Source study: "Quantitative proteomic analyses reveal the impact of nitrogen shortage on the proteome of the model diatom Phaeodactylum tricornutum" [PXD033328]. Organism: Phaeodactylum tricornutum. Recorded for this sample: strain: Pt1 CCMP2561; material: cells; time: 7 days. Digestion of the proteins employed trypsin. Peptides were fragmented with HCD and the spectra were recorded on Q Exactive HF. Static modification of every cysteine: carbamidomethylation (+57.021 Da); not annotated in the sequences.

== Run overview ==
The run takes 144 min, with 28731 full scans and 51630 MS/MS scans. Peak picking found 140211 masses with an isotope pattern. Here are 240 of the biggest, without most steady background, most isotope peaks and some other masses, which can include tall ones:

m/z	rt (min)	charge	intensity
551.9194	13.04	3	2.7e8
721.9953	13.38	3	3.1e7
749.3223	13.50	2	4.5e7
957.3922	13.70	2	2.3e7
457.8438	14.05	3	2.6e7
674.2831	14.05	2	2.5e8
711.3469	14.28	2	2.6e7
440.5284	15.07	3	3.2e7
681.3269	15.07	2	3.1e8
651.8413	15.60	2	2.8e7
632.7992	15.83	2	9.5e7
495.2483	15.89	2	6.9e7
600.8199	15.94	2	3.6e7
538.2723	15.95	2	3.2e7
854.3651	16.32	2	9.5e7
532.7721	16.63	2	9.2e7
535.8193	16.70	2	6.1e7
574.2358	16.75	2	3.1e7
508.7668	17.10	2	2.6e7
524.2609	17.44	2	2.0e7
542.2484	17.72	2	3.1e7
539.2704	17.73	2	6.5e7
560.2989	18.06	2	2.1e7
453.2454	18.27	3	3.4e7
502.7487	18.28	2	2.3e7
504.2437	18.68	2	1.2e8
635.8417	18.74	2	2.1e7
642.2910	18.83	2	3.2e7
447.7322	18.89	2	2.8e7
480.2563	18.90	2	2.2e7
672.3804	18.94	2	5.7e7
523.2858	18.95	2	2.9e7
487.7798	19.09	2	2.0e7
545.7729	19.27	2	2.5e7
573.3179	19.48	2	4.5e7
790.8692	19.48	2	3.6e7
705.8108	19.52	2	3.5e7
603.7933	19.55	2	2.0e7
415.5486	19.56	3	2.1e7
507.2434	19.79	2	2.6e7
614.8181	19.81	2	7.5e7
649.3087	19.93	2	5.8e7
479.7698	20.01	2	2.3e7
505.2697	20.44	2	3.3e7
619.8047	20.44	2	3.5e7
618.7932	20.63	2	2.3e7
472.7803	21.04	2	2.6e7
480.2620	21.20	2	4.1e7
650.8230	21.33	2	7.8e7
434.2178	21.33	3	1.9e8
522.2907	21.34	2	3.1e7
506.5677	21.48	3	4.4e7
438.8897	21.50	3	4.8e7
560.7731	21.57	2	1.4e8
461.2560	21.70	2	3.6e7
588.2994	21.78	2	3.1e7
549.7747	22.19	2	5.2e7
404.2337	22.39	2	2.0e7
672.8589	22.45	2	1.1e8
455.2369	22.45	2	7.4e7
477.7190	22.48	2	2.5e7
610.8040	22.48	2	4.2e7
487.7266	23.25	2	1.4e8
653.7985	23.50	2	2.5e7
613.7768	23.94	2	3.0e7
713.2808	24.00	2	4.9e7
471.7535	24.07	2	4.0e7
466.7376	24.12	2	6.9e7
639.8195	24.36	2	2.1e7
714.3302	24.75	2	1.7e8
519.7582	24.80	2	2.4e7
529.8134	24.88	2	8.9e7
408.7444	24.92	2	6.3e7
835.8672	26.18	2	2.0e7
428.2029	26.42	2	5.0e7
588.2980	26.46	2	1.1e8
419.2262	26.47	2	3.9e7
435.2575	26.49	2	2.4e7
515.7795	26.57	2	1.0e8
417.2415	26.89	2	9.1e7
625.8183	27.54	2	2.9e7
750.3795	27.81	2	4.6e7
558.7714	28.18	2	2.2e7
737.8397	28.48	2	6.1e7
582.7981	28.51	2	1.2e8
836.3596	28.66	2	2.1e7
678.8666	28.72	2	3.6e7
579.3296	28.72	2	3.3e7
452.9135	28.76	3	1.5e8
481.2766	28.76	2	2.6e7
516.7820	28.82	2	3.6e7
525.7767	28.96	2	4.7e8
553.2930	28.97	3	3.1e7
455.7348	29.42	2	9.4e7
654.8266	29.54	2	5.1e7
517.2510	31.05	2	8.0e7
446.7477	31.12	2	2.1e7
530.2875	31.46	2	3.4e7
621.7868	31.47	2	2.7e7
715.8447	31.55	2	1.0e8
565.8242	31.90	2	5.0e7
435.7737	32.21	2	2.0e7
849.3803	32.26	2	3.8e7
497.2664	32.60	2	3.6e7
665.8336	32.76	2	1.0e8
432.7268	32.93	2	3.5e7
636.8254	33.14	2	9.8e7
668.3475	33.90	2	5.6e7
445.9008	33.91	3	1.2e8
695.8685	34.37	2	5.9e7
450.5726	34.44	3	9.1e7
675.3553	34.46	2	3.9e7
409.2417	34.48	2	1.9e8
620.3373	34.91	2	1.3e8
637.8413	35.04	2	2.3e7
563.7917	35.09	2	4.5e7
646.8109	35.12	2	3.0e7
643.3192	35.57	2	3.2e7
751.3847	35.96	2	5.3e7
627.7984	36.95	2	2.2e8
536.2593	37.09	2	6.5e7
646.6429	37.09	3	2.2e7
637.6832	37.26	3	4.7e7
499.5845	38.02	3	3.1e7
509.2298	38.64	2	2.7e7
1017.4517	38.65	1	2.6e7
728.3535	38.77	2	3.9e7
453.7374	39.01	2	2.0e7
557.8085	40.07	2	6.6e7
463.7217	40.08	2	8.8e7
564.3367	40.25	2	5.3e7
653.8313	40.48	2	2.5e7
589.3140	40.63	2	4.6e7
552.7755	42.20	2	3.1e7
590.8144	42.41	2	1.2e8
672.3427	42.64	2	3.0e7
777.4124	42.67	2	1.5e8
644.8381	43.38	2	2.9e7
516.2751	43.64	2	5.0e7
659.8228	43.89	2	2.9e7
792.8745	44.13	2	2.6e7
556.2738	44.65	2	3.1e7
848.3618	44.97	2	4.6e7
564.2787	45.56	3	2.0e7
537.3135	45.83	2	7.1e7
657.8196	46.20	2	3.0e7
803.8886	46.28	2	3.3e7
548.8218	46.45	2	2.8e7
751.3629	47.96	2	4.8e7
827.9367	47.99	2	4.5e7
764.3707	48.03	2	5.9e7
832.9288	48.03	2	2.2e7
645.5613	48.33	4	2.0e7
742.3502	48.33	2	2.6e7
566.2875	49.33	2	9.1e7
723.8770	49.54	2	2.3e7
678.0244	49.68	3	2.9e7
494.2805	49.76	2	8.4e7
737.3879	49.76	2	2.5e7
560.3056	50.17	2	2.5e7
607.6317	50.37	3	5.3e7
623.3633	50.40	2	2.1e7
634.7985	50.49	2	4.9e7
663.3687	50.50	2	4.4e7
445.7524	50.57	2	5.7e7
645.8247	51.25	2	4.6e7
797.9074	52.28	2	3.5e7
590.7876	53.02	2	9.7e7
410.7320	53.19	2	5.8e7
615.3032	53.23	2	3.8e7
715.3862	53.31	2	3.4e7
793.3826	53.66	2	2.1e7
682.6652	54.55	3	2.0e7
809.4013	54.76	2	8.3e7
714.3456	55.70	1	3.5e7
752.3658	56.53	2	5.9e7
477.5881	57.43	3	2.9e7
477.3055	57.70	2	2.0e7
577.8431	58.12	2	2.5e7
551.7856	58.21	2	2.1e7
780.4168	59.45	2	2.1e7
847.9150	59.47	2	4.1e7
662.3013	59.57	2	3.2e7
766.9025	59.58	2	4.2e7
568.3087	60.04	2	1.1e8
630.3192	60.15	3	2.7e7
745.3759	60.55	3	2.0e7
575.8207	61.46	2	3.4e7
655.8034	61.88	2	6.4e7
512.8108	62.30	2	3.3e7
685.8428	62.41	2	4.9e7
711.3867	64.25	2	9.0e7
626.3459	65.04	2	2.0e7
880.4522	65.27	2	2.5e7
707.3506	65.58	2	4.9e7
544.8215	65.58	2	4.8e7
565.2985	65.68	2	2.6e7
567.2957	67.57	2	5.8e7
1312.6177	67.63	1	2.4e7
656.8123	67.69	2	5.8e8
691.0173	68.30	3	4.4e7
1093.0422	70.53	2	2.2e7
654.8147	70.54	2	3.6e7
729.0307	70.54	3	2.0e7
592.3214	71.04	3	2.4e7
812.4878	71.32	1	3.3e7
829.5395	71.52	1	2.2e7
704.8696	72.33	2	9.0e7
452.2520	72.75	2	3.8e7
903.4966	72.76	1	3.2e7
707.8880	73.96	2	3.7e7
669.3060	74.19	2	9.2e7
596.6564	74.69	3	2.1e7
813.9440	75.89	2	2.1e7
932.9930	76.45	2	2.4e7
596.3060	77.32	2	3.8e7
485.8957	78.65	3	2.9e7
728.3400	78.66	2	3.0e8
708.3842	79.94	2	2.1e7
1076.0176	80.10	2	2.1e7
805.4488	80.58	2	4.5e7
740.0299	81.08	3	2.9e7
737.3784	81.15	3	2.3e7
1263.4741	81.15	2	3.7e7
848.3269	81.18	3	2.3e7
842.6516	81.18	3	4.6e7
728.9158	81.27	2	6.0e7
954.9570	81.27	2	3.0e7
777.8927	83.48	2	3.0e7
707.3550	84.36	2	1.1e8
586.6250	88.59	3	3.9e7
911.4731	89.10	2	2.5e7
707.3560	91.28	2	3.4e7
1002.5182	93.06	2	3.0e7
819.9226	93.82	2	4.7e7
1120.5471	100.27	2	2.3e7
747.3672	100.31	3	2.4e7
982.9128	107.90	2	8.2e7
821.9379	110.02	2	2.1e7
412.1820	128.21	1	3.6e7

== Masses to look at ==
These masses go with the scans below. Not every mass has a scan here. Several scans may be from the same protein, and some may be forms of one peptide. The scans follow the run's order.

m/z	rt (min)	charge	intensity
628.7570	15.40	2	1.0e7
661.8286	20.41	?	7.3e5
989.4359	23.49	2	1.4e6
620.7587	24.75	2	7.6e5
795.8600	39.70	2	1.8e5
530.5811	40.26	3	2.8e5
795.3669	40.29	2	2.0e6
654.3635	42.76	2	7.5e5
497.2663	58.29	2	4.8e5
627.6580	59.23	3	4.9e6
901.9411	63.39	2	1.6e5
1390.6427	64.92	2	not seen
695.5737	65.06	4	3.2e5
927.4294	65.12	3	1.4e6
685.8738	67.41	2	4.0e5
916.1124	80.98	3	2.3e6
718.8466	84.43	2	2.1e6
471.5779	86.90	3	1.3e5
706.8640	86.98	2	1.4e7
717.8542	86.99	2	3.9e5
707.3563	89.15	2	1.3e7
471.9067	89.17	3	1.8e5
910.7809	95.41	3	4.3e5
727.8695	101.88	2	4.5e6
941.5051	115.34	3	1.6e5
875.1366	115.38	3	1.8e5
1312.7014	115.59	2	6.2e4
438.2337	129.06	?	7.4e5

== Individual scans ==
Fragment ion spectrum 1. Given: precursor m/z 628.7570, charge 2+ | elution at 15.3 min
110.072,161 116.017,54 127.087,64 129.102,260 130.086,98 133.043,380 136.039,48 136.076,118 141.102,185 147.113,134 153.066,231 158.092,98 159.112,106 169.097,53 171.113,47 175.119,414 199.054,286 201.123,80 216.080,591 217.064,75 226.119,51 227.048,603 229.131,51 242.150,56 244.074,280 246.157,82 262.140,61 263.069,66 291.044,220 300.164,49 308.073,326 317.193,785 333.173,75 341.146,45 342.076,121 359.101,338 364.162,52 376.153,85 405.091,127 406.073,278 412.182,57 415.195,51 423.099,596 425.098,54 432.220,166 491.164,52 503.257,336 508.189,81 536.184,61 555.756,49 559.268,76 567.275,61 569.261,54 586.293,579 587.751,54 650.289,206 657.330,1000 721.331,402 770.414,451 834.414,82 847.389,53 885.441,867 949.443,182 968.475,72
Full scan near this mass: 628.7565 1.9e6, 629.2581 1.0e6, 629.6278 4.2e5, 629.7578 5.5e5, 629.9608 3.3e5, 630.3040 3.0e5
ID: CM[Oxidation]DLAM[Oxidation]ADAAR
Confidence in the match: 0.99
From: Nodulation protein E (FABB, B7GCM0)
Fragment assignments:
110.072,161(?) 116.017,54(?) 127.087,64(?) 129.102,260(?) 130.086,98(?) 133.043,380(a1) 136.039,48(?) 136.076,118(?) 141.102,185(?) 147.113,134(?) 153.066,231(?) 158.092,98(y1-NH3) 159.112,106(?) 169.097,53(?) 171.113,47(?) 175.119,414(y1) 199.054,286(?) 201.123,80(?) 216.080,591(?) 217.064,75(?) 226.119,51(?) 227.048,603(?) 229.131,51(y2-NH3) 242.150,56(?) 244.074,280(b2-CH4SO) 246.157,82(y2) 262.140,61(?) 263.069,66(?) 291.044,220(?) 300.164,49(y3-NH3) 308.073,326(b2) 317.193,785(y3) 333.173,75(?) 341.146,45(?) 342.076,121(?) 359.101,338(b3-CH4SO) 364.162,52(?) 376.153,85(int(M[Oxidation]DL)) 405.091,127(b3-H2O) 406.073,278(?) 412.182,57(?) 415.195,51(y4-NH3) 423.099,596(b3) 425.098,54(?) 432.220,166(y4) 491.164,52(?) 503.257,336(y5) 508.189,81(a4) 536.184,61(b4) 555.756,49(?) 559.268,76(?) 567.275,61(?) 569.261,54(?) 586.293,579(y6-CH4SO) 587.751,54(?) 650.289,206(y6) 657.330,1000(y7-CH4SO) 721.331,402(y7) 770.414,451(y8-CH4SO) 834.414,82(y8) 847.389,53(?) 885.441,867(y9-CH4SO) 949.443,182(y9) 968.475,72(?)

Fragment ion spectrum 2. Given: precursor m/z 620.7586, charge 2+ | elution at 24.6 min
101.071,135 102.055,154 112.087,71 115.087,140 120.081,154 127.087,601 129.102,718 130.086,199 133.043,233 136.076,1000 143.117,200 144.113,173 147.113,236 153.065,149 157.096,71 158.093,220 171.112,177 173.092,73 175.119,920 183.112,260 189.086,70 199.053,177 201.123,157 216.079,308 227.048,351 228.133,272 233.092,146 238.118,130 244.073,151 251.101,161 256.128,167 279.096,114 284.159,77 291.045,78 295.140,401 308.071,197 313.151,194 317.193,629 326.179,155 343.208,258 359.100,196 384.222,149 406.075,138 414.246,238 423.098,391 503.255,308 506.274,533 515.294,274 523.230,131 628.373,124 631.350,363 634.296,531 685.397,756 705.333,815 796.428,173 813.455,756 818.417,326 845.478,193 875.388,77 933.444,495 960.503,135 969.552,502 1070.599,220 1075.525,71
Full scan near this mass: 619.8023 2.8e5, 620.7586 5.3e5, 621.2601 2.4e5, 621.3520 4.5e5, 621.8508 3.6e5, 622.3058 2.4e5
Against scan 1, the neutral mass is about 16.00 Da lighter. Recurring here: scan 1's b2, b3, y1, y3 and y5. Shifted by that mass: that scan's y6 to 634.296, y7 to 705.333, y8 to 818.417, y9 to 933.444.
ID: CM[Oxidation]DLAMADAAR
Confidence in the match: 0.99
From: Nodulation protein E (FABB, B7GCM0)
Fragment assignments:
101.071,135(?) 102.055,154(?) 112.087,71(imm. R-NH3) 115.087,140(?) 120.081,154(?) 127.087,601(?) 129.102,718(?) 130.086,199(?) 133.043,233(a1) 136.076,1000(?) 143.117,200(?) 144.113,173(?) 147.113,236(?) 153.065,149(?) 157.096,71(?) 158.093,220(y1-NH3) 171.112,177(?) 173.092,73(?) 175.119,920(y1) 183.112,260(?) 189.086,70(?) 199.053,177(?) 201.123,157(?) 216.079,308(?) 227.048,351(?) 228.133,272(?) 233.092,146(?) 238.118,130(?) 244.073,151(b2-CH4SO) 251.101,161(?) 256.128,167(?) 279.096,114(?) 284.159,77(?) 291.045,78(?) 295.140,401(?) 308.071,197(b2) 313.151,194(?) 317.193,629(y3) 326.179,155(?) 343.208,258(?) 359.100,196(b3-CH4SO) 384.222,149(?) 406.075,138(?) 414.246,238(?) 423.098,391(b3) 503.255,308(y5) 506.274,533(?) 515.294,274(?) 523.230,131(?) 628.373,124(?) 631.350,363(?) 634.296,531(y6) 685.397,756(?) 705.333,815(y7) 796.428,173(?) 813.455,756(?) 818.417,326(y8) 845.478,193(?) 875.388,77(?) 933.444,495(y9) 960.503,135(?) 969.552,502(?) 1070.599,220(?) 1075.525,71(?)

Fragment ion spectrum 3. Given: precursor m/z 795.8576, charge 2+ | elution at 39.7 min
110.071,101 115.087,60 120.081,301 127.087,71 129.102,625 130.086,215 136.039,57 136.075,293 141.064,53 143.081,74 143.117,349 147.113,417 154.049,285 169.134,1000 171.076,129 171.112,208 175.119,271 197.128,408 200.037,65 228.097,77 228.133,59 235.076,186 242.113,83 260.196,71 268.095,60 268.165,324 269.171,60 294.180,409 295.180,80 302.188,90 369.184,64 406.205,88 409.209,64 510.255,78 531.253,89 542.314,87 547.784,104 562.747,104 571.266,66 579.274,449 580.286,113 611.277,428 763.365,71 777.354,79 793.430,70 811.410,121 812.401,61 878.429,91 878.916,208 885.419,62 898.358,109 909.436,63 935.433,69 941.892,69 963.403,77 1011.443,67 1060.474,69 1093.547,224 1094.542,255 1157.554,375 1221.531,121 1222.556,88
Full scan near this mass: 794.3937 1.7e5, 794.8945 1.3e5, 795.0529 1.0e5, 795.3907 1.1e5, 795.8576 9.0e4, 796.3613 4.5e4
ID: SM[Oxidation]GSTCSAVLATN[Deamidated]FK
Confidence in the match: 0.65
Other possibilities: something unlisted [0.35]
From: Nodulation protein E (FABB, B7GCM0), if the peptide is right
Fragment assignments:
110.071,101(?) 115.087,60(?) 120.081,301(imm. F) 127.087,71(?) 129.102,625(y1-H2O) 130.086,215(y1-NH3) 136.039,57(?) 136.075,293(?) 141.064,53(?) 143.081,74(?) 143.117,349(?) 147.113,417(y1) 154.049,285(?) 169.134,1000(?) 171.076,129(b2-CH4SO) 171.112,208(?) 175.119,271(?) 197.128,408(?) 200.037,65(?) 228.097,77(b3-CH4SO) 228.133,59(?) 235.076,186(b2) 242.113,83(?) 260.196,71(?) 268.095,60(?) 268.165,324(?) 269.171,60(?) 294.180,409(y2) 295.180,80(?) 302.188,90(?) 369.184,64(?) 406.205,88(?) 409.209,64(y3) 510.255,78(y4) 531.253,89(?) 542.314,87(?) 547.784,104(?) 562.747,104(?) 571.266,66(?) 579.274,449(?) 580.286,113(?) 611.277,428(?) 763.365,71(?) 777.354,79(?) 793.430,70(?) 811.410,121(?) 812.401,61(?) 878.429,91(?) 878.916,208(?) 885.419,62(?) 898.358,109(?) 909.436,63(?) 935.433,69(?) 941.892,69(?) 963.403,77(?) 1011.443,67(?) 1060.474,69(?) 1093.547,224(y10-H2O) 1094.542,255(y10-H2O isotope) 1157.554,375(?) 1221.531,121(?) 1222.556,88(?)

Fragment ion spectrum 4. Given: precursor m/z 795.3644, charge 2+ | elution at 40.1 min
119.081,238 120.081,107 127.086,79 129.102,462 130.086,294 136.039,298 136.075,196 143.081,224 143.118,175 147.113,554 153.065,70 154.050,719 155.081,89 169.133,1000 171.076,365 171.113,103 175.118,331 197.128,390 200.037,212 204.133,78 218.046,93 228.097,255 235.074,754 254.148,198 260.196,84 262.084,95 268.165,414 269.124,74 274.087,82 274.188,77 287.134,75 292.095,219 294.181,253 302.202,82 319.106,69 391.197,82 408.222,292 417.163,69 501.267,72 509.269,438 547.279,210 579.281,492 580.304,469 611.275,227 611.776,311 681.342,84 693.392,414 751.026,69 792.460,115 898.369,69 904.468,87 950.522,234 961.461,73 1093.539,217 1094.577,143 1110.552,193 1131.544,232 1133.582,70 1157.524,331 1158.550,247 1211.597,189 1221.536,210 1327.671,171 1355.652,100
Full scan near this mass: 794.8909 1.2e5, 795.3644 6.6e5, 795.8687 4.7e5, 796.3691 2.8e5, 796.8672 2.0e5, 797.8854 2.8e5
ID: SM[Oxidation]GSTCSAVLATNFK
Confidence in the match: 0.99
From: Nodulation protein E (FABB, B7GCM0)
Fragment assignments:
119.081,238(?) 120.081,107(imm. F) 127.086,79(?) 129.102,462(y1-H2O) 130.086,294(y1-NH3) 136.039,298(?) 136.075,196(?) 143.081,224(?) 143.118,175(?) 147.113,554(y1) 153.065,70(?) 154.050,719(?) 155.081,89(?) 169.133,1000(?) 171.076,365(b2-CH4SO) 171.113,103(?) 175.118,331(?) 197.128,390(?) 200.037,212(?) 204.133,78(?) 218.046,93(?) 228.097,255(b3-CH4SO) 235.074,754(b2) 254.148,198(?) 260.196,84(?) 262.084,95(?) 268.165,414(?) 269.124,74(int(ATN-H2O)) 274.087,82(b3-H2O) 274.188,77(?) 287.134,75(int(ATN)) 292.095,219(b3) 294.181,253(y2) 302.202,82(?) 319.106,69(int(CSA)) 391.197,82(y3-NH3) 408.222,292(y3) 417.163,69(?) 501.267,72(?) 509.269,438(y4) 547.279,210(y10-NH3++) 579.281,492(?) 580.304,469(y5) 611.275,227(?) 611.776,311(?) 681.342,84(?) 693.392,414(y6) 751.026,69(?) 792.460,115(y7) 898.369,69(?) 904.468,87(?) 950.522,234(y9) 961.461,73(?) 1093.539,217(y10-NH3) 1094.577,143(?) 1110.552,193(y10) 1131.544,232(?) 1133.582,70(?) 1157.524,331(?) 1158.550,247(?) 1211.597,189(y11) 1221.536,210(?) 1327.671,171(?) 1355.652,100(y13)

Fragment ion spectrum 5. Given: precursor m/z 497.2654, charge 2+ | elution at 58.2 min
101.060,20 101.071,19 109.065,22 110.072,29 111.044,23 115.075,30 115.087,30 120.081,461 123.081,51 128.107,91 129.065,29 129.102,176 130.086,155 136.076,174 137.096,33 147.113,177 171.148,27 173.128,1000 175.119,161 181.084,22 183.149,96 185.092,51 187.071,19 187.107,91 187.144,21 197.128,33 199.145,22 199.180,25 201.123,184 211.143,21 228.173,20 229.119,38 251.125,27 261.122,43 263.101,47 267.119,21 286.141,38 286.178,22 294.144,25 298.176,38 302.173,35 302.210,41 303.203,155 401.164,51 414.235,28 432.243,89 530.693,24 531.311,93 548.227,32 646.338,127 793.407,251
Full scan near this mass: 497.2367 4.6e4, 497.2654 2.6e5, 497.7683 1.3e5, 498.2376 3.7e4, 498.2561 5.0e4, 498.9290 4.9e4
ID: SLFDVEGVK
Confidence in the match: 0.99
From: Scaffold protein Nfu/NifU N-terminal domain-containing protein (PTTT1_LOCUS37186, A0A8J9X7F5)
Fragment assignments:
101.060,20(?) 101.071,19(?) 109.065,22(?) 110.072,29(?) 111.044,23(?) 115.075,30(?) 115.087,30(?) 120.081,461(imm. F) 123.081,51(?) 128.107,91(?) 129.065,29(?) 129.102,176(y1-H2O) 130.086,155(y1-NH3) 136.076,174(?) 137.096,33(?) 147.113,177(y1) 171.148,27(?) 173.128,1000(a2) 175.119,161(?) 181.084,22(?) 183.149,96(?) 185.092,51(?) 187.071,19(int(EG)) 187.107,91(?) 187.144,21(?) 197.128,33(?) 199.145,22(?) 199.180,25(?) 201.123,184(b2) 211.143,21(?) 228.173,20(?) 229.119,38(int(VE)) 251.125,27(?) 261.122,43(?) 263.101,47(int(FD)) 267.119,21(?) 286.141,38(int(VEG)) 286.178,22(y3-NH3) 294.144,25(?) 298.176,38(?) 302.173,35(?) 302.210,41(?) 303.203,155(y3) 401.164,51(int(DVEG)) 414.235,28(y4-H2O) 432.243,89(y4) 530.693,24(?) 531.311,93(y5) 548.227,32(?) 646.338,127(y6) 793.407,251(y7)

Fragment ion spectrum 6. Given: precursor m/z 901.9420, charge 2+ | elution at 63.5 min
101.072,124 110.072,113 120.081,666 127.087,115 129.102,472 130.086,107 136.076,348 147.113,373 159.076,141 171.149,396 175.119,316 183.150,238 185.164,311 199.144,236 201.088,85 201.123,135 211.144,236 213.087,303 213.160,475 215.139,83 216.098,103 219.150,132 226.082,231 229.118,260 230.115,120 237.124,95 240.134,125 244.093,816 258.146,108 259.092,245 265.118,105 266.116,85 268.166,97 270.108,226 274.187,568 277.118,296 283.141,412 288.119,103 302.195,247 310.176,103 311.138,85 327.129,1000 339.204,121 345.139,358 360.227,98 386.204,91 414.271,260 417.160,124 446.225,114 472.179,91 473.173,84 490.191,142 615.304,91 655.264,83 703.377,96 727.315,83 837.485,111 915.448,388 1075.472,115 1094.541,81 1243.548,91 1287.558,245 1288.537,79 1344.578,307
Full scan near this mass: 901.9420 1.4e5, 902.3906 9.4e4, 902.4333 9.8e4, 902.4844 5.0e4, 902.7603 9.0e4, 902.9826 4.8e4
ID: LVFVGPDCPDTNVDVR
Confidence in the match: 0.99
From: Mitochondrial splicing suppressor 51-like C-terminal domain-containing protein (PTTT1_LOCUS24601, A0A8J9X2S9)
Fragment assignments:
101.072,124(?) 110.072,113(?) 120.081,666(imm. F) 127.087,115(?) 129.102,472(?) 130.086,107(?) 136.076,348(?) 147.113,373(?) 159.076,141(?) 171.149,396(?) 175.119,316(y1) 183.150,238(?) 185.164,311(a2) 199.144,236(?) 201.088,85(?) 201.123,135(?) 211.144,236(?) 213.087,303(?) 213.160,475(b2) 215.139,83(?) 216.098,103(?) 219.150,132(?) 226.082,231(?) 229.118,260(?) 230.115,120(?) 237.124,95(?) 240.134,125(?) 244.093,816(?) 258.146,108(?) 259.092,245(?) 265.118,105(?) 266.116,85(?) 268.166,97(?) 270.108,226(int(GPD)) 274.187,568(y2) 277.118,296(?) 283.141,412(?) 288.119,103(?) 302.195,247(?) 310.176,103(?) 311.138,85(?) 327.129,1000(?) 339.204,121(?) 345.139,358(?) 360.227,98(b3) 386.204,91(?) 414.271,260(?) 417.160,124(?) 446.225,114(?) 472.179,91(?) 473.173,84(?) 490.191,142(?) 615.304,91(?) 655.264,83(?) 703.377,96(y6) 727.315,83(?) 837.485,111(?) 915.448,388(y8) 1075.472,115(y9) 1094.541,81(?) 1243.548,91(?) 1287.558,245(y11) 1288.537,79(?) 1344.578,307(y12)

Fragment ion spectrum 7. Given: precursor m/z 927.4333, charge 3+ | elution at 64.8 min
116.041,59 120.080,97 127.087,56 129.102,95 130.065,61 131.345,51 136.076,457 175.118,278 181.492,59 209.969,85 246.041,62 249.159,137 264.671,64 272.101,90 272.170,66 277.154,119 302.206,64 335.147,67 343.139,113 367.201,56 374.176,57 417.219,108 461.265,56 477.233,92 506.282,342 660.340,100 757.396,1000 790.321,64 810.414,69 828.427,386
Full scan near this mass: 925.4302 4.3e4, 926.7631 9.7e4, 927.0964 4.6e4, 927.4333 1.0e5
ID: IYAELTGYAANSDGYDM[Oxidation]VAPSGVGGQR via the M+2 peak
Confidence in the match: 0.85
Other possibilities: something unlisted [0.15]
From: Nodulation protein E (FABB, B7GCM0)
Fragment assignments:
116.041,59(?) 120.080,97(?) 127.087,56(?) 129.102,95(?) 130.065,61(?) 131.345,51(?) 136.076,457(imm. Y) 175.118,278(y1) 181.492,59(?) 209.969,85(?) 246.041,62(?) 249.159,137(a2) 264.671,64(?) 272.101,90(?) 272.170,66(?) 277.154,119(b2) 302.206,64(?) 335.147,67(?) 343.139,113(?) 367.201,56(?) 374.176,57(?) 417.219,108(y4) 461.265,56(?) 477.233,92(b4) 506.282,342(?) 660.340,100(y7) 757.396,1000(y8) 790.321,64(?) 810.414,69(y9-H2O) 828.427,386(y9)

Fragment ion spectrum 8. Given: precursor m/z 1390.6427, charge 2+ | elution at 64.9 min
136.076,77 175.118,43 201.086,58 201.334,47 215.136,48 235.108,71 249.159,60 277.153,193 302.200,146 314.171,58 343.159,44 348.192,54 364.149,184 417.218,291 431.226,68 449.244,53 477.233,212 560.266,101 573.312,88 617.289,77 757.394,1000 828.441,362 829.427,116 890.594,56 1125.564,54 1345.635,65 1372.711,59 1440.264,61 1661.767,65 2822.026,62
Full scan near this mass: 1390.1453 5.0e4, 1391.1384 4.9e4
ID: IYAELTGYAANSDGYDM[Oxidation]VAPSGVGGQR via the M+2 peak
Confidence in the match: 0.90
From: Nodulation protein E (FABB, B7GCM0)
Fragment assignments:
136.076,77(imm. Y) 175.118,43(y1) 201.086,58(int(AE)) 201.334,47(?) 215.136,48(?) 235.108,71(int(YA)) 249.159,60(a2) 277.153,193(b2) 302.200,146(?) 314.171,58(int(AEL)) 343.159,44(?) 348.192,54(b3) 364.149,184(int(YAE)) 417.218,291(y4) 431.226,68(?) 449.244,53(?) 477.233,212(b4) 560.266,101(?) 573.312,88(y6) 617.289,77(?) 757.394,1000(y8) 828.441,362(y9) 829.427,116(?) 890.594,56(?) 1125.564,54(y12-CH4SO) 1345.635,65(?) 1372.711,59(?) 1440.264,61(?) 1661.767,65(?) 2822.026,62(?)

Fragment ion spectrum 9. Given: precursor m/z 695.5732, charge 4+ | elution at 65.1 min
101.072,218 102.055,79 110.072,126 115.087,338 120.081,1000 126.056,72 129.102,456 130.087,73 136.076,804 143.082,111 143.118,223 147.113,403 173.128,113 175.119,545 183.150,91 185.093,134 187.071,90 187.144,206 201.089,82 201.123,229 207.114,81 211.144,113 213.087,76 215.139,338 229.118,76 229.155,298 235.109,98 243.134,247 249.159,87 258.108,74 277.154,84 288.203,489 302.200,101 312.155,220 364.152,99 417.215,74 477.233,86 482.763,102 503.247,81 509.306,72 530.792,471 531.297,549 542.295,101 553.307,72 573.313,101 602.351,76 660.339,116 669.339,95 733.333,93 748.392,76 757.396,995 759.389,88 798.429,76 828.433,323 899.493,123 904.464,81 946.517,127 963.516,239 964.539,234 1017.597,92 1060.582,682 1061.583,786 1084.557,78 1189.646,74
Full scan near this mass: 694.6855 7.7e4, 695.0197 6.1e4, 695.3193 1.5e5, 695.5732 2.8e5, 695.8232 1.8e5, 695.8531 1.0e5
ID: IYAELTGYAANSDGYDM[Oxidation]VAPSGVGGQR via the M+1 peak
Confidence in the match: 0.85
Other possibilities: something unlisted [0.15]
From: Nodulation protein E (FABB, B7GCM0)
Fragment assignments:
101.072,218(imm. Q) 102.055,79(imm. E) 110.072,126(?) 115.087,338(?) 120.081,1000(?) 126.056,72(?) 129.102,456(?) 130.087,73(?) 136.076,804(imm. Y) 143.082,111(?) 143.118,223(?) 147.113,403(?) 173.128,113(?) 175.119,545(y1) 183.150,91(?) 185.093,134(?) 187.071,90(?) 187.144,206(?) 201.089,82(?) 201.123,229(?) 207.114,81(?) 211.144,113(?) 213.087,76(?) 215.139,338(?) 229.118,76(?) 229.155,298(?) 235.109,98(?) 243.134,247(?) 249.159,87(a2) 258.108,74(?) 277.154,84(b2) 288.203,489(?) 302.200,101(?) 312.155,220(?) 364.152,99(int(YAE)) 417.215,74(y4) 477.233,86(b4) 482.763,102(?) 503.247,81(?) 509.306,72(?) 530.792,471(?) 531.297,549(?) 542.295,101(?) 553.307,72(?) 573.313,101(y6) 602.351,76(?) 660.339,116(y7) 669.339,95(?) 733.333,93(?) 748.392,76(b7) 757.396,995(y8) 759.389,88(?) 798.429,76(?) 828.433,323(y9) 899.493,123(?) 904.464,81(?) 946.517,127(?) 963.516,239(?) 964.539,234(?) 1017.597,92(?) 1060.582,682(?) 1061.583,786(?) 1084.557,78(?) 1189.646,74(?)

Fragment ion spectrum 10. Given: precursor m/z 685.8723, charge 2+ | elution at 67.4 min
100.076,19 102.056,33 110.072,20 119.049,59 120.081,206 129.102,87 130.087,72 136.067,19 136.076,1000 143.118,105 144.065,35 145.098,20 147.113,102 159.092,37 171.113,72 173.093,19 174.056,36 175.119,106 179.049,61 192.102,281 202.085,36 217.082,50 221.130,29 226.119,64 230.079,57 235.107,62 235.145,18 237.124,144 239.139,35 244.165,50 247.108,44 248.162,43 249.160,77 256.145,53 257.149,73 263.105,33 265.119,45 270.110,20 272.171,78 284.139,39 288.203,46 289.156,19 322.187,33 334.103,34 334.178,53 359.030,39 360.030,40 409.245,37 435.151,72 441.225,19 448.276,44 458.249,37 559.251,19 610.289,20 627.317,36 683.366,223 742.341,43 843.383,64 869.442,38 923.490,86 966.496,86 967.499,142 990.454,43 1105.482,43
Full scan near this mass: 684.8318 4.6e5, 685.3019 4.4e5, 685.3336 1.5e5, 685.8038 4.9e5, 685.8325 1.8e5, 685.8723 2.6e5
ID: AVYLGGDFVTVTK via the M+1 peak
Confidence in the match: 0.75
Other possibilities: something unlisted [0.25]
From: Scaffold protein Nfu/NifU N-terminal domain-containing protein (PTTT1_LOCUS37186, A0A8J9X7F5), if the peptide is right
Fragment assignments:
100.076,19(?) 102.056,33(?) 110.072,20(?) 119.049,59(?) 120.081,206(imm. F) 129.102,87(y1-H2O) 130.087,72(y1-NH3) 136.067,19(?) 136.076,1000(imm. Y) 143.118,105(a2) 144.065,35(?) 145.098,20(?) 147.113,102(y1) 159.092,37(?) 171.113,72(b2) 173.093,19(?) 174.056,36(?) 175.119,106(?) 179.049,61(?) 192.102,281(?) 202.085,36(?) 217.082,50(?) 221.130,29(?) 226.119,64(?) 230.079,57(int(GGD)) 235.107,62(?) 235.145,18(?) 237.124,144(?) 239.139,35(?) 244.165,50(?) 247.108,44(?) 248.162,43(y2) 249.160,77(?) 256.145,53(?) 257.149,73(?) 263.105,33(?) 265.119,45(?) 270.110,20(?) 272.171,78(?) 284.139,39(?) 288.203,46(?) 289.156,19(?) 322.187,33(?) 334.103,34(?) 334.178,53(b3) 359.030,39(?) 360.030,40(?) 409.245,37(?) 435.151,72(?) 441.225,19(?) 448.276,44(y4) 458.249,37(?) 559.251,19(?) 610.289,20(?) 627.317,36(?) 683.366,223(?) 742.341,43(?) 843.383,64(?) 869.442,38(?) 923.490,86(y9) 966.496,86(?) 967.499,142(?) 990.454,43(?) 1105.482,43(?)

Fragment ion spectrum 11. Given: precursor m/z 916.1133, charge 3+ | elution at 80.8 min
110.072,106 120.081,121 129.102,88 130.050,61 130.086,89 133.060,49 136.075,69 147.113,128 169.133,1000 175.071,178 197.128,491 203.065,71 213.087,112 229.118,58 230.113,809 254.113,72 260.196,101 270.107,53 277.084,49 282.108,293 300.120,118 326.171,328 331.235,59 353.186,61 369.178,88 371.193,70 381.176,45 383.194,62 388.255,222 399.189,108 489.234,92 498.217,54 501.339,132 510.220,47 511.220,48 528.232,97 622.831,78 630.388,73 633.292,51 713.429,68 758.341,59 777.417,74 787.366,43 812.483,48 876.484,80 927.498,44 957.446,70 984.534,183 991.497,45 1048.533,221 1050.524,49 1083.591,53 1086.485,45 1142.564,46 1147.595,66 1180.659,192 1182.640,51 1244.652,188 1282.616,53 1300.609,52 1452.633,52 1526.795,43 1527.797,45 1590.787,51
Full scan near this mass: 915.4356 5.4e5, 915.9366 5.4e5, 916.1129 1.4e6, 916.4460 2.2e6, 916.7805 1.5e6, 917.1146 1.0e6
ID: DSPVEYINTHGTSTPVGDVM[Oxidation]ELGAIK
Confidence in the match: 0.99
From: Nodulation protein E (FABB, B7GCM0)
Fragment assignments:
110.072,106(imm. H) 120.081,121(?) 129.102,88(y1-H2O) 130.050,61(?) 130.086,89(y1-NH3) 133.060,49(?) 136.075,69(imm. Y) 147.113,128(y1) 169.133,1000(?) 175.071,178(a2) 197.128,491(?) 203.065,71(b2) 213.087,112(?) 229.118,58(?) 230.113,809(?) 254.113,72(?) 260.196,101(y2) 270.107,53(?) 277.084,49(?) 282.108,293(b3-H2O) 300.120,118(b3) 326.171,328(int(PVE)) 331.235,59(y3) 353.186,61(?) 369.178,88(int(PVGD)) 371.193,70(a4) 381.176,45(b4-H2O) 383.194,62(?) 388.255,222(y4) 399.189,108(b4) 489.234,92(int(PVEY)) 498.217,54(?) 501.339,132(y5) 510.220,47(b5-H2O) 511.220,48(?) 528.232,97(b5) 622.831,78(y12++) 630.388,73(y6) 633.292,51(?) 713.429,68(?) 758.341,59(?) 777.417,74(y7) 787.366,43(?) 812.483,48(y8-CH4SO) 876.484,80(y8) 927.498,44(?) 957.446,70(?) 984.534,183(y10-CH4SO) 991.497,45(?) 1048.533,221(y10) 1050.524,49(?) 1083.591,53(?) 1086.485,45(?) 1142.564,46(?) 1147.595,66(y11) 1180.659,192(y12-CH4SO) 1182.640,51(?) 1244.652,188(y12) 1282.616,53(?) 1300.609,52(b25++) 1452.633,52(?) 1526.795,43(y16-CH4SO) 1527.797,45(y16-CH4SO isotope) 1590.787,51(y16)

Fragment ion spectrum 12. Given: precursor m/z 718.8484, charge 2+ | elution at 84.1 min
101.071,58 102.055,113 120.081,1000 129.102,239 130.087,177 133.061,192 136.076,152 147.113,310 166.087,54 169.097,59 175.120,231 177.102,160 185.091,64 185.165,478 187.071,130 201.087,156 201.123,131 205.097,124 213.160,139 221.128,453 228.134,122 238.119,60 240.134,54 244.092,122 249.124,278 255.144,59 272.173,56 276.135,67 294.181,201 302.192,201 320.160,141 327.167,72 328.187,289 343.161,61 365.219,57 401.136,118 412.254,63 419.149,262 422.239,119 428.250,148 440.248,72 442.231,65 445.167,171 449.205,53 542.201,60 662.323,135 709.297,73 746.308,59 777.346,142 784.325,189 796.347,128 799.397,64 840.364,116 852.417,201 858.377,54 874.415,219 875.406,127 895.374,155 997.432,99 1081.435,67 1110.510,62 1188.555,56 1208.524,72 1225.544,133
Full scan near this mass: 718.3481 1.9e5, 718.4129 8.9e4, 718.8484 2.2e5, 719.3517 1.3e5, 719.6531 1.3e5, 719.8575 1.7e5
ID: not identified

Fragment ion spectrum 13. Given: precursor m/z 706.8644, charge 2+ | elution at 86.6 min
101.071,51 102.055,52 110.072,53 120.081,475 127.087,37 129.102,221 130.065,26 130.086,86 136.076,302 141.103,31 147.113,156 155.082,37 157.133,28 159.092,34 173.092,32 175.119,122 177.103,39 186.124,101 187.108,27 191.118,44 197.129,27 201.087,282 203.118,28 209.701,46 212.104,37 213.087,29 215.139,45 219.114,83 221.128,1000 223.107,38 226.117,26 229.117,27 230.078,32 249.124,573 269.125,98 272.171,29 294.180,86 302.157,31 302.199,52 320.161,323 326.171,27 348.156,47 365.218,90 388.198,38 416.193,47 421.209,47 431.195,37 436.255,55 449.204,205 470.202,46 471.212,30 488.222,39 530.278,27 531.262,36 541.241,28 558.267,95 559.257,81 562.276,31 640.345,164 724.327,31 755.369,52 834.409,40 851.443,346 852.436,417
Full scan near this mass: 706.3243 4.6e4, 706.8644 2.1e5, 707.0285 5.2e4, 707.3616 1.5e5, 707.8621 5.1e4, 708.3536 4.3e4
ID: TFAEIPNGFAAFK
Confidence in the match: 0.99
From: Protein fucoxanthin chlorophyll a/c protein (PTTT1_LOCUS28972, A0A8J9SPA9)
Fragment assignments:
101.071,51(?) 102.055,52(imm. E) 110.072,53(?) 120.081,475(imm. F) 127.087,37(?) 129.102,221(y1-H2O) 130.065,26(?) 130.086,86(y1-NH3) 136.076,302(?) 141.103,31(?) 147.113,156(y1) 155.082,37(?) 157.133,28(?) 159.092,34(?) 173.092,32(int(AE-CO)) 175.119,122(?) 177.103,39(?) 186.124,101(?) 187.108,27(?) 191.118,44(int(FA-CO)) 197.129,27(?) 201.087,282(int(AE)) 203.118,28(?) 209.701,46(?) 212.104,37(int(PN)) 213.087,29(?) 215.139,45(?) 219.114,83(int(FA)) 221.128,1000(a2) 223.107,38(?) 226.117,26(?) 229.117,27(?) 230.078,32(?) 249.124,573(b2) 269.125,98(int(PNG)) 272.171,29(?) 294.180,86(y2) 302.157,31(?) 302.199,52(?) 320.161,323(b3) 326.171,27(?) 348.156,47(int(FAE)) 365.218,90(y3) 388.198,38(?) 416.193,47(int(PNGF)) 421.209,47(a4) 431.195,37(b4-H2O) 436.255,55(y4) 449.204,205(b4) 470.202,46(?) 471.212,30(?) 488.222,39(?) 530.278,27(?) 531.262,36(?) 541.241,28(?) 558.267,95(int(PNGFAA)) 559.257,81(?) 562.276,31(?) 640.345,164(y6) 724.327,31(?) 755.369,52(b7-H2O) 834.409,40(y8-NH3) 851.443,346(y8) 852.436,417(?)

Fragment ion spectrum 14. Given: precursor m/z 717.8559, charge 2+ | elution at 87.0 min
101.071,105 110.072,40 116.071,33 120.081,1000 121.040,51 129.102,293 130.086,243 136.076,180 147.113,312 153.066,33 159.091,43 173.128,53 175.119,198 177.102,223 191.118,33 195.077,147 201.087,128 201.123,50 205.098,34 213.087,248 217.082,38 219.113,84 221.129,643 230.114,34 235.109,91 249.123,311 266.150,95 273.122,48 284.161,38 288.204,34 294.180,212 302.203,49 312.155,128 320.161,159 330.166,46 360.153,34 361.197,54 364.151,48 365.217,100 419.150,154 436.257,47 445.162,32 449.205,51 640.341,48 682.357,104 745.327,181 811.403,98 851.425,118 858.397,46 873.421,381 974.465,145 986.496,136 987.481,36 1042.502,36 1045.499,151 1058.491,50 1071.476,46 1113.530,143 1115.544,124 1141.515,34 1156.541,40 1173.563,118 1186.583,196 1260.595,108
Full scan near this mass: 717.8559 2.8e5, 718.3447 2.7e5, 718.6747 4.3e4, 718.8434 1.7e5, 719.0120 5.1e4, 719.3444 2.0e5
ID: none found

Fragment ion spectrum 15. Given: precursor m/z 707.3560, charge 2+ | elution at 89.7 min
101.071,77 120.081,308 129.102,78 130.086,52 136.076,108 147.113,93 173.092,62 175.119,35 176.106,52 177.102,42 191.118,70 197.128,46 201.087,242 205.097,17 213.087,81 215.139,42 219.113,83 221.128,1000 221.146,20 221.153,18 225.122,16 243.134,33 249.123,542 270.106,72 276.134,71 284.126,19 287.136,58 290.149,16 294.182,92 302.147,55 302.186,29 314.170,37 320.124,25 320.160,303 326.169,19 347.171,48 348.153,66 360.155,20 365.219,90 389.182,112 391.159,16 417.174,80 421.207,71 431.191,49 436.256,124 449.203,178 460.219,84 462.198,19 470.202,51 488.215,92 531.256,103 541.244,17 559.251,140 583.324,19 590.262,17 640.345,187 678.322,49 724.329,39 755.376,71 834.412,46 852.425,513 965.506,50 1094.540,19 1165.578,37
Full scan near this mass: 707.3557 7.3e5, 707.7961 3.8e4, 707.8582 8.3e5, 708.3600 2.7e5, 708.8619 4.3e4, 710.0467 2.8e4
Compared with scan 13, the neutral mass is about 0.98 Da heavier. The peaks in common include that scan's b2, b3, b4, y1, y2, y3, y4 and y6. Moved by the same mass: scan 13's y8 to 852.425.
ID: TFAEIPN[Deamidated]GFAAFK
Confidence in the match: 0.99
From: Protein fucoxanthin chlorophyll a/c protein (PTTT1_LOCUS28972, A0A8J9SPA9)
Fragment assignments:
101.071,77(?) 120.081,308(imm. F) 129.102,78(y1-H2O) 130.086,52(y1-NH3) 136.076,108(?) 147.113,93(y1) 173.092,62(int(AE-CO)) 175.119,35(?) 176.106,52(?) 177.102,42(int(GF-CO)) 191.118,70(int(FA-CO)) 197.128,46(?) 201.087,242(int(AE)) 205.097,17(int(GF)) 213.087,81(int(PN[Deamidated])) 215.139,42(int(EI-CO)) 219.113,83(int(FA)) 221.128,1000(a2) 221.146,20(?) 221.153,18(?) 225.122,16(int(EI-H2O)) 243.134,33(int(EI)) 249.123,542(b2) 270.106,72(int(PN[Deamidated]G)) 276.134,71(int(GFA)) 284.126,19(?) 287.136,58(?) 290.149,16(int(FAA)) 294.182,92(y2) 302.147,55(b3-H2O) 302.186,29(?) 314.170,37(int(AEI)) 320.124,25(int(N[Deamidated]GF)) 320.160,303(b3) 326.169,19(int(IPN[Deamidated])) 347.171,48(int(GFAA)) 348.153,66(int(FAE)) 360.155,20(?) 365.219,90(y3) 389.182,112(?) 391.159,16(int(N[Deamidated]GFA)) 417.174,80(int(PN[Deamidated]GF)) 421.207,71(a4) 431.191,49(b4-H2O) 436.256,124(y4) 449.203,178(b4) 460.219,84(?) 462.198,19(?) 470.202,51(?) 488.215,92(int(PN[Deamidated]GFA)) 531.256,103(?) 541.244,17(?) 559.251,140(int(PN[Deamidated]GFAA)) 583.324,19(y5) 590.262,17(?) 640.345,187(y6) 678.322,49(?) 724.329,39(?) 755.376,71(y7) 834.412,46(?) 852.425,513(y8) 965.506,50(y9) 1094.540,19(?) 1165.578,37(y11)

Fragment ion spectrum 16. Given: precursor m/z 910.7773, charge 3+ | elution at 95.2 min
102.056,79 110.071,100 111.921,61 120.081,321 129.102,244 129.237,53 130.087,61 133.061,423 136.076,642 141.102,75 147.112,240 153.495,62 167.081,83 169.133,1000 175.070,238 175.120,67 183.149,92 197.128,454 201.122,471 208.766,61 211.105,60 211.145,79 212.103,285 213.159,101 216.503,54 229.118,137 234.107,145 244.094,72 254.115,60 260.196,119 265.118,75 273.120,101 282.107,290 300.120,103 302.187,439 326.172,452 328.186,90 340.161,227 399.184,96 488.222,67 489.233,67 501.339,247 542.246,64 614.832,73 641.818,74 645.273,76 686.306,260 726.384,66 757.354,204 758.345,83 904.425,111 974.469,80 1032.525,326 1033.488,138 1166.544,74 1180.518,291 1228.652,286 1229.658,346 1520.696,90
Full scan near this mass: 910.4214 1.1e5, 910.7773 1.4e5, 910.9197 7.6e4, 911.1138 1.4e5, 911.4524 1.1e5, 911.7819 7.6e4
Against scan 11, this peptide measures about 16.01 Da lighter. The peaks in common include that scan's b3, b4, y1, y2 and y5. Shifted by that mass, divided by the ion's charge: that scan's y10 to 1032.525, y12 to 1228.652, y12++ to 614.832.
ID: DSPVEYINTHGTSTPVGDVMELGAIK
Confidence in the match: 0.90
From: Nodulation protein E (FABB, B7GCM0)
Fragment assignments:
102.056,79(imm. E) 110.071,100(imm. H) 111.921,61(?) 120.081,321(?) 129.102,244(y1-H2O) 129.237,53(?) 130.087,61(y1-NH3) 133.061,423(?) 136.076,642(imm. Y) 141.102,75(?) 147.112,240(y1) 153.495,62(?) 167.081,83(?) 169.133,1000(?) 175.070,238(a2) 175.120,67(?) 183.149,92(?) 197.128,454(?) 201.122,471(?) 208.766,61(?) 211.105,60(?) 211.145,79(?) 212.103,285(?) 213.159,101(?) 216.503,54(?) 229.118,137(?) 234.107,145(?) 244.094,72(?) 254.115,60(?) 260.196,119(y2) 265.118,75(?) 273.120,101(?) 282.107,290(b3-H2O) 300.120,103(b3) 302.187,439(?) 326.172,452(int(PVE)) 328.186,90(?) 340.161,227(?) 399.184,96(b4) 488.222,67(?) 489.233,67(int(PVEY)) 501.339,247(y5) 542.246,64(?) 614.832,73(y12++) 641.818,74(?) 645.273,76(?) 686.306,260(?) 726.384,66(?) 757.354,204(?) 758.345,83(?) 904.425,111(?) 974.469,80(?) 1032.525,326(y10) 1033.488,138(?) 1166.544,74(?) 1180.518,291(?) 1228.652,286(y12) 1229.658,346(y12 isotope) 1520.696,90(?)

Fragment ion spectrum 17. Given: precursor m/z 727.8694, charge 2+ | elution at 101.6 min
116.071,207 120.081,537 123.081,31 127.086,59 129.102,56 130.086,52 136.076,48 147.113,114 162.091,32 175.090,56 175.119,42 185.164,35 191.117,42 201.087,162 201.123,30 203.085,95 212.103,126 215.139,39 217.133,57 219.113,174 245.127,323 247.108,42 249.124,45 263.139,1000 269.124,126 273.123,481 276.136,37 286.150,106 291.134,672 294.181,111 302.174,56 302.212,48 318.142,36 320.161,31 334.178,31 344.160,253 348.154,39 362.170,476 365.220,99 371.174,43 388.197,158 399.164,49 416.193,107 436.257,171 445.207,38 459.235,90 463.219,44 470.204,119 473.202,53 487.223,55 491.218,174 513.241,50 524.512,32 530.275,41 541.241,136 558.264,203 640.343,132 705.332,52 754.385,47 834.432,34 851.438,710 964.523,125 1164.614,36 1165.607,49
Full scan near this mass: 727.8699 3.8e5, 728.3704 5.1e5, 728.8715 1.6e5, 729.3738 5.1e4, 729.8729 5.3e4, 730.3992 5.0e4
Relative to scan 13, the neutral mass is about 42.01 Da heavier. Recurring here: that scan's y1, y2, y3, y4, y6 and y8. Moved by the same mass: that scan's b2 to 291.134, b3 to 362.170, b4 to 491.218.
ID: [Acetyl]-TFAEIPNGFAAFK
Confidence in the match: 0.90
From: Protein fucoxanthin chlorophyll a/c protein (PTTT1_LOCUS28972, A0A8J9SPA9)
Fragment assignments:
116.071,207(a1) 120.081,537(imm. F) 123.081,31(?) 127.086,59(?) 129.102,56(y1-H2O) 130.086,52(y1-NH3) 136.076,48(?) 147.113,114(y1) 162.091,32(?) 175.090,56(?) 175.119,42(?) 185.164,35(?) 191.117,42(int(FA-CO)) 201.087,162(int(AE)) 201.123,30(?) 203.085,95(?) 212.103,126(int(PN)) 215.139,39(?) 217.133,57(?) 219.113,174(int(FA)) 245.127,323(?) 247.108,42(?) 249.124,45(?) 263.139,1000(a2) 269.124,126(int(PNG)) 273.123,481(b2-H2O) 276.136,37(int(GFA)) 286.150,106(?) 291.134,672(b2) 294.181,111(y2) 302.174,56(?) 302.212,48(?) 318.142,36(?) 320.161,31(?) 334.178,31(a3) 344.160,253(b3-H2O) 348.154,39(int(FAE)) 362.170,476(b3) 365.220,99(y3) 371.174,43(?) 388.197,158(?) 399.164,49(?) 416.193,107(int(PNGF)) 436.257,171(y4) 445.207,38(?) 459.235,90(?) 463.219,44(a4) 470.204,119(?) 473.202,53(b4-H2O) 487.223,55(?) 491.218,174(b4) 513.241,50(?) 524.512,32(?) 530.275,41(?) 541.241,136(?) 558.264,203(int(PNGFAA)) 640.343,132(y6) 705.332,52(?) 754.385,47(y7) 834.432,34(?) 851.438,710(y8) 964.523,125(y9) 1164.614,36(y11) 1165.607,49(?)

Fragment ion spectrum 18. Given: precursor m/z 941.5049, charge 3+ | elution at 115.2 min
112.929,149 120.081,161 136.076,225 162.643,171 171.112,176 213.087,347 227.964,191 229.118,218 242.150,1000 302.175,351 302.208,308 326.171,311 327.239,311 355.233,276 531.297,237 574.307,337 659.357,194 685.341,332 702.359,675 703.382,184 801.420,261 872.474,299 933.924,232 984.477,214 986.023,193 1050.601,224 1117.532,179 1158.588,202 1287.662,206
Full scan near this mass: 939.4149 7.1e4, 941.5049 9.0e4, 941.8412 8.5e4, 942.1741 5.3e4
ID: VAAIIGQGGTSIPDIVETVEAVQGGNK[Carbamyl]R
Confidence in the match: 0.35
Other possibilities: something unlisted [0.65]
From: Nodulation protein E (FABB, B7GCM0), if the peptide is right
Fragment assignments:
112.929,149(?) 120.081,161(?) 136.076,225(?) 162.643,171(?) 171.112,176(b2) 213.087,347(int(PD)) 227.964,191(?) 229.118,218(int(DI)) 242.150,1000(b3) 302.175,351(?) 302.208,308(?) 326.171,311(int(IPD)) 327.239,311(a4) 355.233,276(b4) 531.297,237(?) 574.307,337(y5) 659.357,194(?) 685.341,332(y6-NH3) 702.359,675(y6) 703.382,184(?) 801.420,261(y7) 872.474,299(y8) 933.924,232(?) 984.477,214(y9-NH3) 986.023,193(?) 1050.601,224(b12-H2O) 1117.532,179(?) 1158.588,202(?) 1287.662,206(?)

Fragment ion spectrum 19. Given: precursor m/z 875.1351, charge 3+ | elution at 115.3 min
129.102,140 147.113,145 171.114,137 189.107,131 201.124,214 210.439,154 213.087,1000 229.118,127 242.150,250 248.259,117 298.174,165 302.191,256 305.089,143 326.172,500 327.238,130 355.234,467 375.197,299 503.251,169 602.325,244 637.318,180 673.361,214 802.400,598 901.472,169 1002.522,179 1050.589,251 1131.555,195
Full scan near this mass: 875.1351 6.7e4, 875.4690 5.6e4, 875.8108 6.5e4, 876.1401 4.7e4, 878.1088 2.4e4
ID: VAAIIGQGGTSIPDIVETVEAVQGGNK
Confidence in the match: 0.90
From: Nodulation protein E (FABB, B7GCM0)
Fragment assignments:
129.102,140(y1-H2O) 147.113,145(y1) 171.114,137(b2) 189.107,131(?) 201.124,214(int(SI)) 210.439,154(?) 213.087,1000(int(PD)) 229.118,127(int(DI)) 242.150,250(b3) 248.259,117(?) 298.174,165(int(SIP)) 302.191,256(?) 305.089,143(?) 326.172,500(int(IPD)) 327.238,130(a4) 355.234,467(b4) 375.197,299(y4) 503.251,169(y5) 602.325,244(y6) 637.318,180(?) 673.361,214(y7) 802.400,598(y8) 901.472,169(y9) 1002.522,179(y10) 1050.589,251(b12-H2O) 1131.555,195(y11)

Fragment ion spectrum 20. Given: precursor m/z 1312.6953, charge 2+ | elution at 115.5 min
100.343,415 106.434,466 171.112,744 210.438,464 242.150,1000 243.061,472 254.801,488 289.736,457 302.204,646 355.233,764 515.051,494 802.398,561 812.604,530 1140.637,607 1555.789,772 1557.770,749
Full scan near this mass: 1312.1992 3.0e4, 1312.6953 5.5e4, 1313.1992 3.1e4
ID: VAAIIGQGGTSIPDIVETVEAVQGGNK via the M+1 peak
Confidence in the match: 0.45
Other possibilities: VAAIIGQ[Deamidated]GGTSIPDIVETVEAVQGGNK [0.15]; something unlisted [0.40]
Deamidation and a 13C precursor both add about 1 Da.
From: Nodulation protein E (FABB, B7GCM0), if the peptide is right
Fragment assignments for the leading candidate:
100.343,415(?) 106.434,466(?) 171.112,744(b2) 210.438,464(?) 242.150,1000(b3) 243.061,472(?) 254.801,488(?) 289.736,457(?) 302.204,646(?) 355.233,764(b4) 515.051,494(?) 802.398,561(y8) 812.604,530(?) 1140.637,607(?) 1555.789,772(y15) 1557.770,749(?)

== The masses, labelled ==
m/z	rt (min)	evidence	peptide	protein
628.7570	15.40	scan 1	CM[Oxidation]DLAM[Oxidation]ADAAR	FABB
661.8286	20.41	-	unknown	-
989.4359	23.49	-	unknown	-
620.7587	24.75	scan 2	CM[Oxidation]DLAMADAAR	FABB
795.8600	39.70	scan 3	SM[Oxidation]GSTCSAVLATN[Deamidated]FK (uncertain)	FABB, if the peptide is right
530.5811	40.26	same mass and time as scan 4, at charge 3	SM[Oxidation]GSTCSAVLATNFK	FABB
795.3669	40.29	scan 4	SM[Oxidation]GSTCSAVLATNFK	FABB
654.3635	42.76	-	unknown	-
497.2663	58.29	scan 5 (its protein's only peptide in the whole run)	SLFDVEGVK	Scaffold protein Nfu/NifU N-terminal domain-containing protein (A0A8J9X7F5) (rests on one peptide)
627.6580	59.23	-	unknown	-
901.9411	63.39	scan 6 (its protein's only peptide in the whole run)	LVFVGPDCPDTNVDVR	Mitochondrial splicing suppressor 51-like C-terminal domain-containing protein (A0A8J9X2S9) (rests on one peptide)
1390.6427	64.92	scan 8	IYAELTGYAANSDGYDM[Oxidation]VAPSGVGGQR via the M+2 peak	FABB
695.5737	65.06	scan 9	IYAELTGYAANSDGYDM[Oxidation]VAPSGVGGQR via the M+1 peak	FABB
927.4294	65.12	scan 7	IYAELTGYAANSDGYDM[Oxidation]VAPSGVGGQR via the M+2 peak	FABB
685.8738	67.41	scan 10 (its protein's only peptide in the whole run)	AVYLGGDFVTVTK via the M+1 peak (uncertain)	Scaffold protein Nfu/NifU N-terminal domain-containing protein (A0A8J9X7F5), if the peptide is right (rests on one peptide)
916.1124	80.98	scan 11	DSPVEYINTHGTSTPVGDVM[Oxidation]ELGAIK	FABB
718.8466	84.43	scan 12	unknown	-
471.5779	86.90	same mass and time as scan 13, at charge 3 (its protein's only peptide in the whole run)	TFAEIPNGFAAFK	Protein fucoxanthin chlorophyll a/c protein (A0A8J9SPA9) (rests on one peptide)
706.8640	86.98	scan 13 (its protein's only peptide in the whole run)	TFAEIPNGFAAFK	Protein fucoxanthin chlorophyll a/c protein (A0A8J9SPA9) (rests on one peptide)
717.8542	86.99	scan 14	unknown	-
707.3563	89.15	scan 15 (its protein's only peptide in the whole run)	TFAEIPN[Deamidated]GFAAFK	Protein fucoxanthin chlorophyll a/c protein (A0A8J9SPA9) (rests on one peptide)
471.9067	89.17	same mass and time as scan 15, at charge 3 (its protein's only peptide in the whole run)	TFAEIPN[Deamidated]GFAAFK	Protein fucoxanthin chlorophyll a/c protein (A0A8J9SPA9) (rests on one peptide)
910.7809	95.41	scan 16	DSPVEYINTHGTSTPVGDVMELGAIK	FABB
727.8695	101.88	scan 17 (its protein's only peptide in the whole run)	[Acetyl]-TFAEIPNGFAAFK	Protein fucoxanthin chlorophyll a/c protein (A0A8J9SPA9) (rests on one peptide)
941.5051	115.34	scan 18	VAAIIGQGGTSIPDIVETVEAVQGGNK[Carbamyl]R (only a guess)	FABB, if the peptide is right
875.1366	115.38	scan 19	VAAIIGQGGTSIPDIVETVEAVQGGNK	FABB
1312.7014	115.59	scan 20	VAAIIGQGGTSIPDIVETVEAVQGGNK via the M+1 peak (only a guess)	FABB, if the peptide is right
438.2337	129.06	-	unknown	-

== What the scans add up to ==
- Scans 1, 2, 4, 7, 8, 9, 11, 16 and 19: 5 peptides of Nodulation protein E (FABB, B7GCM0). These scans cover residues 110-136, 150-164, 266-303 and 308-333 of its 427 residues. Scans 3, 18 and 20 may belong here too.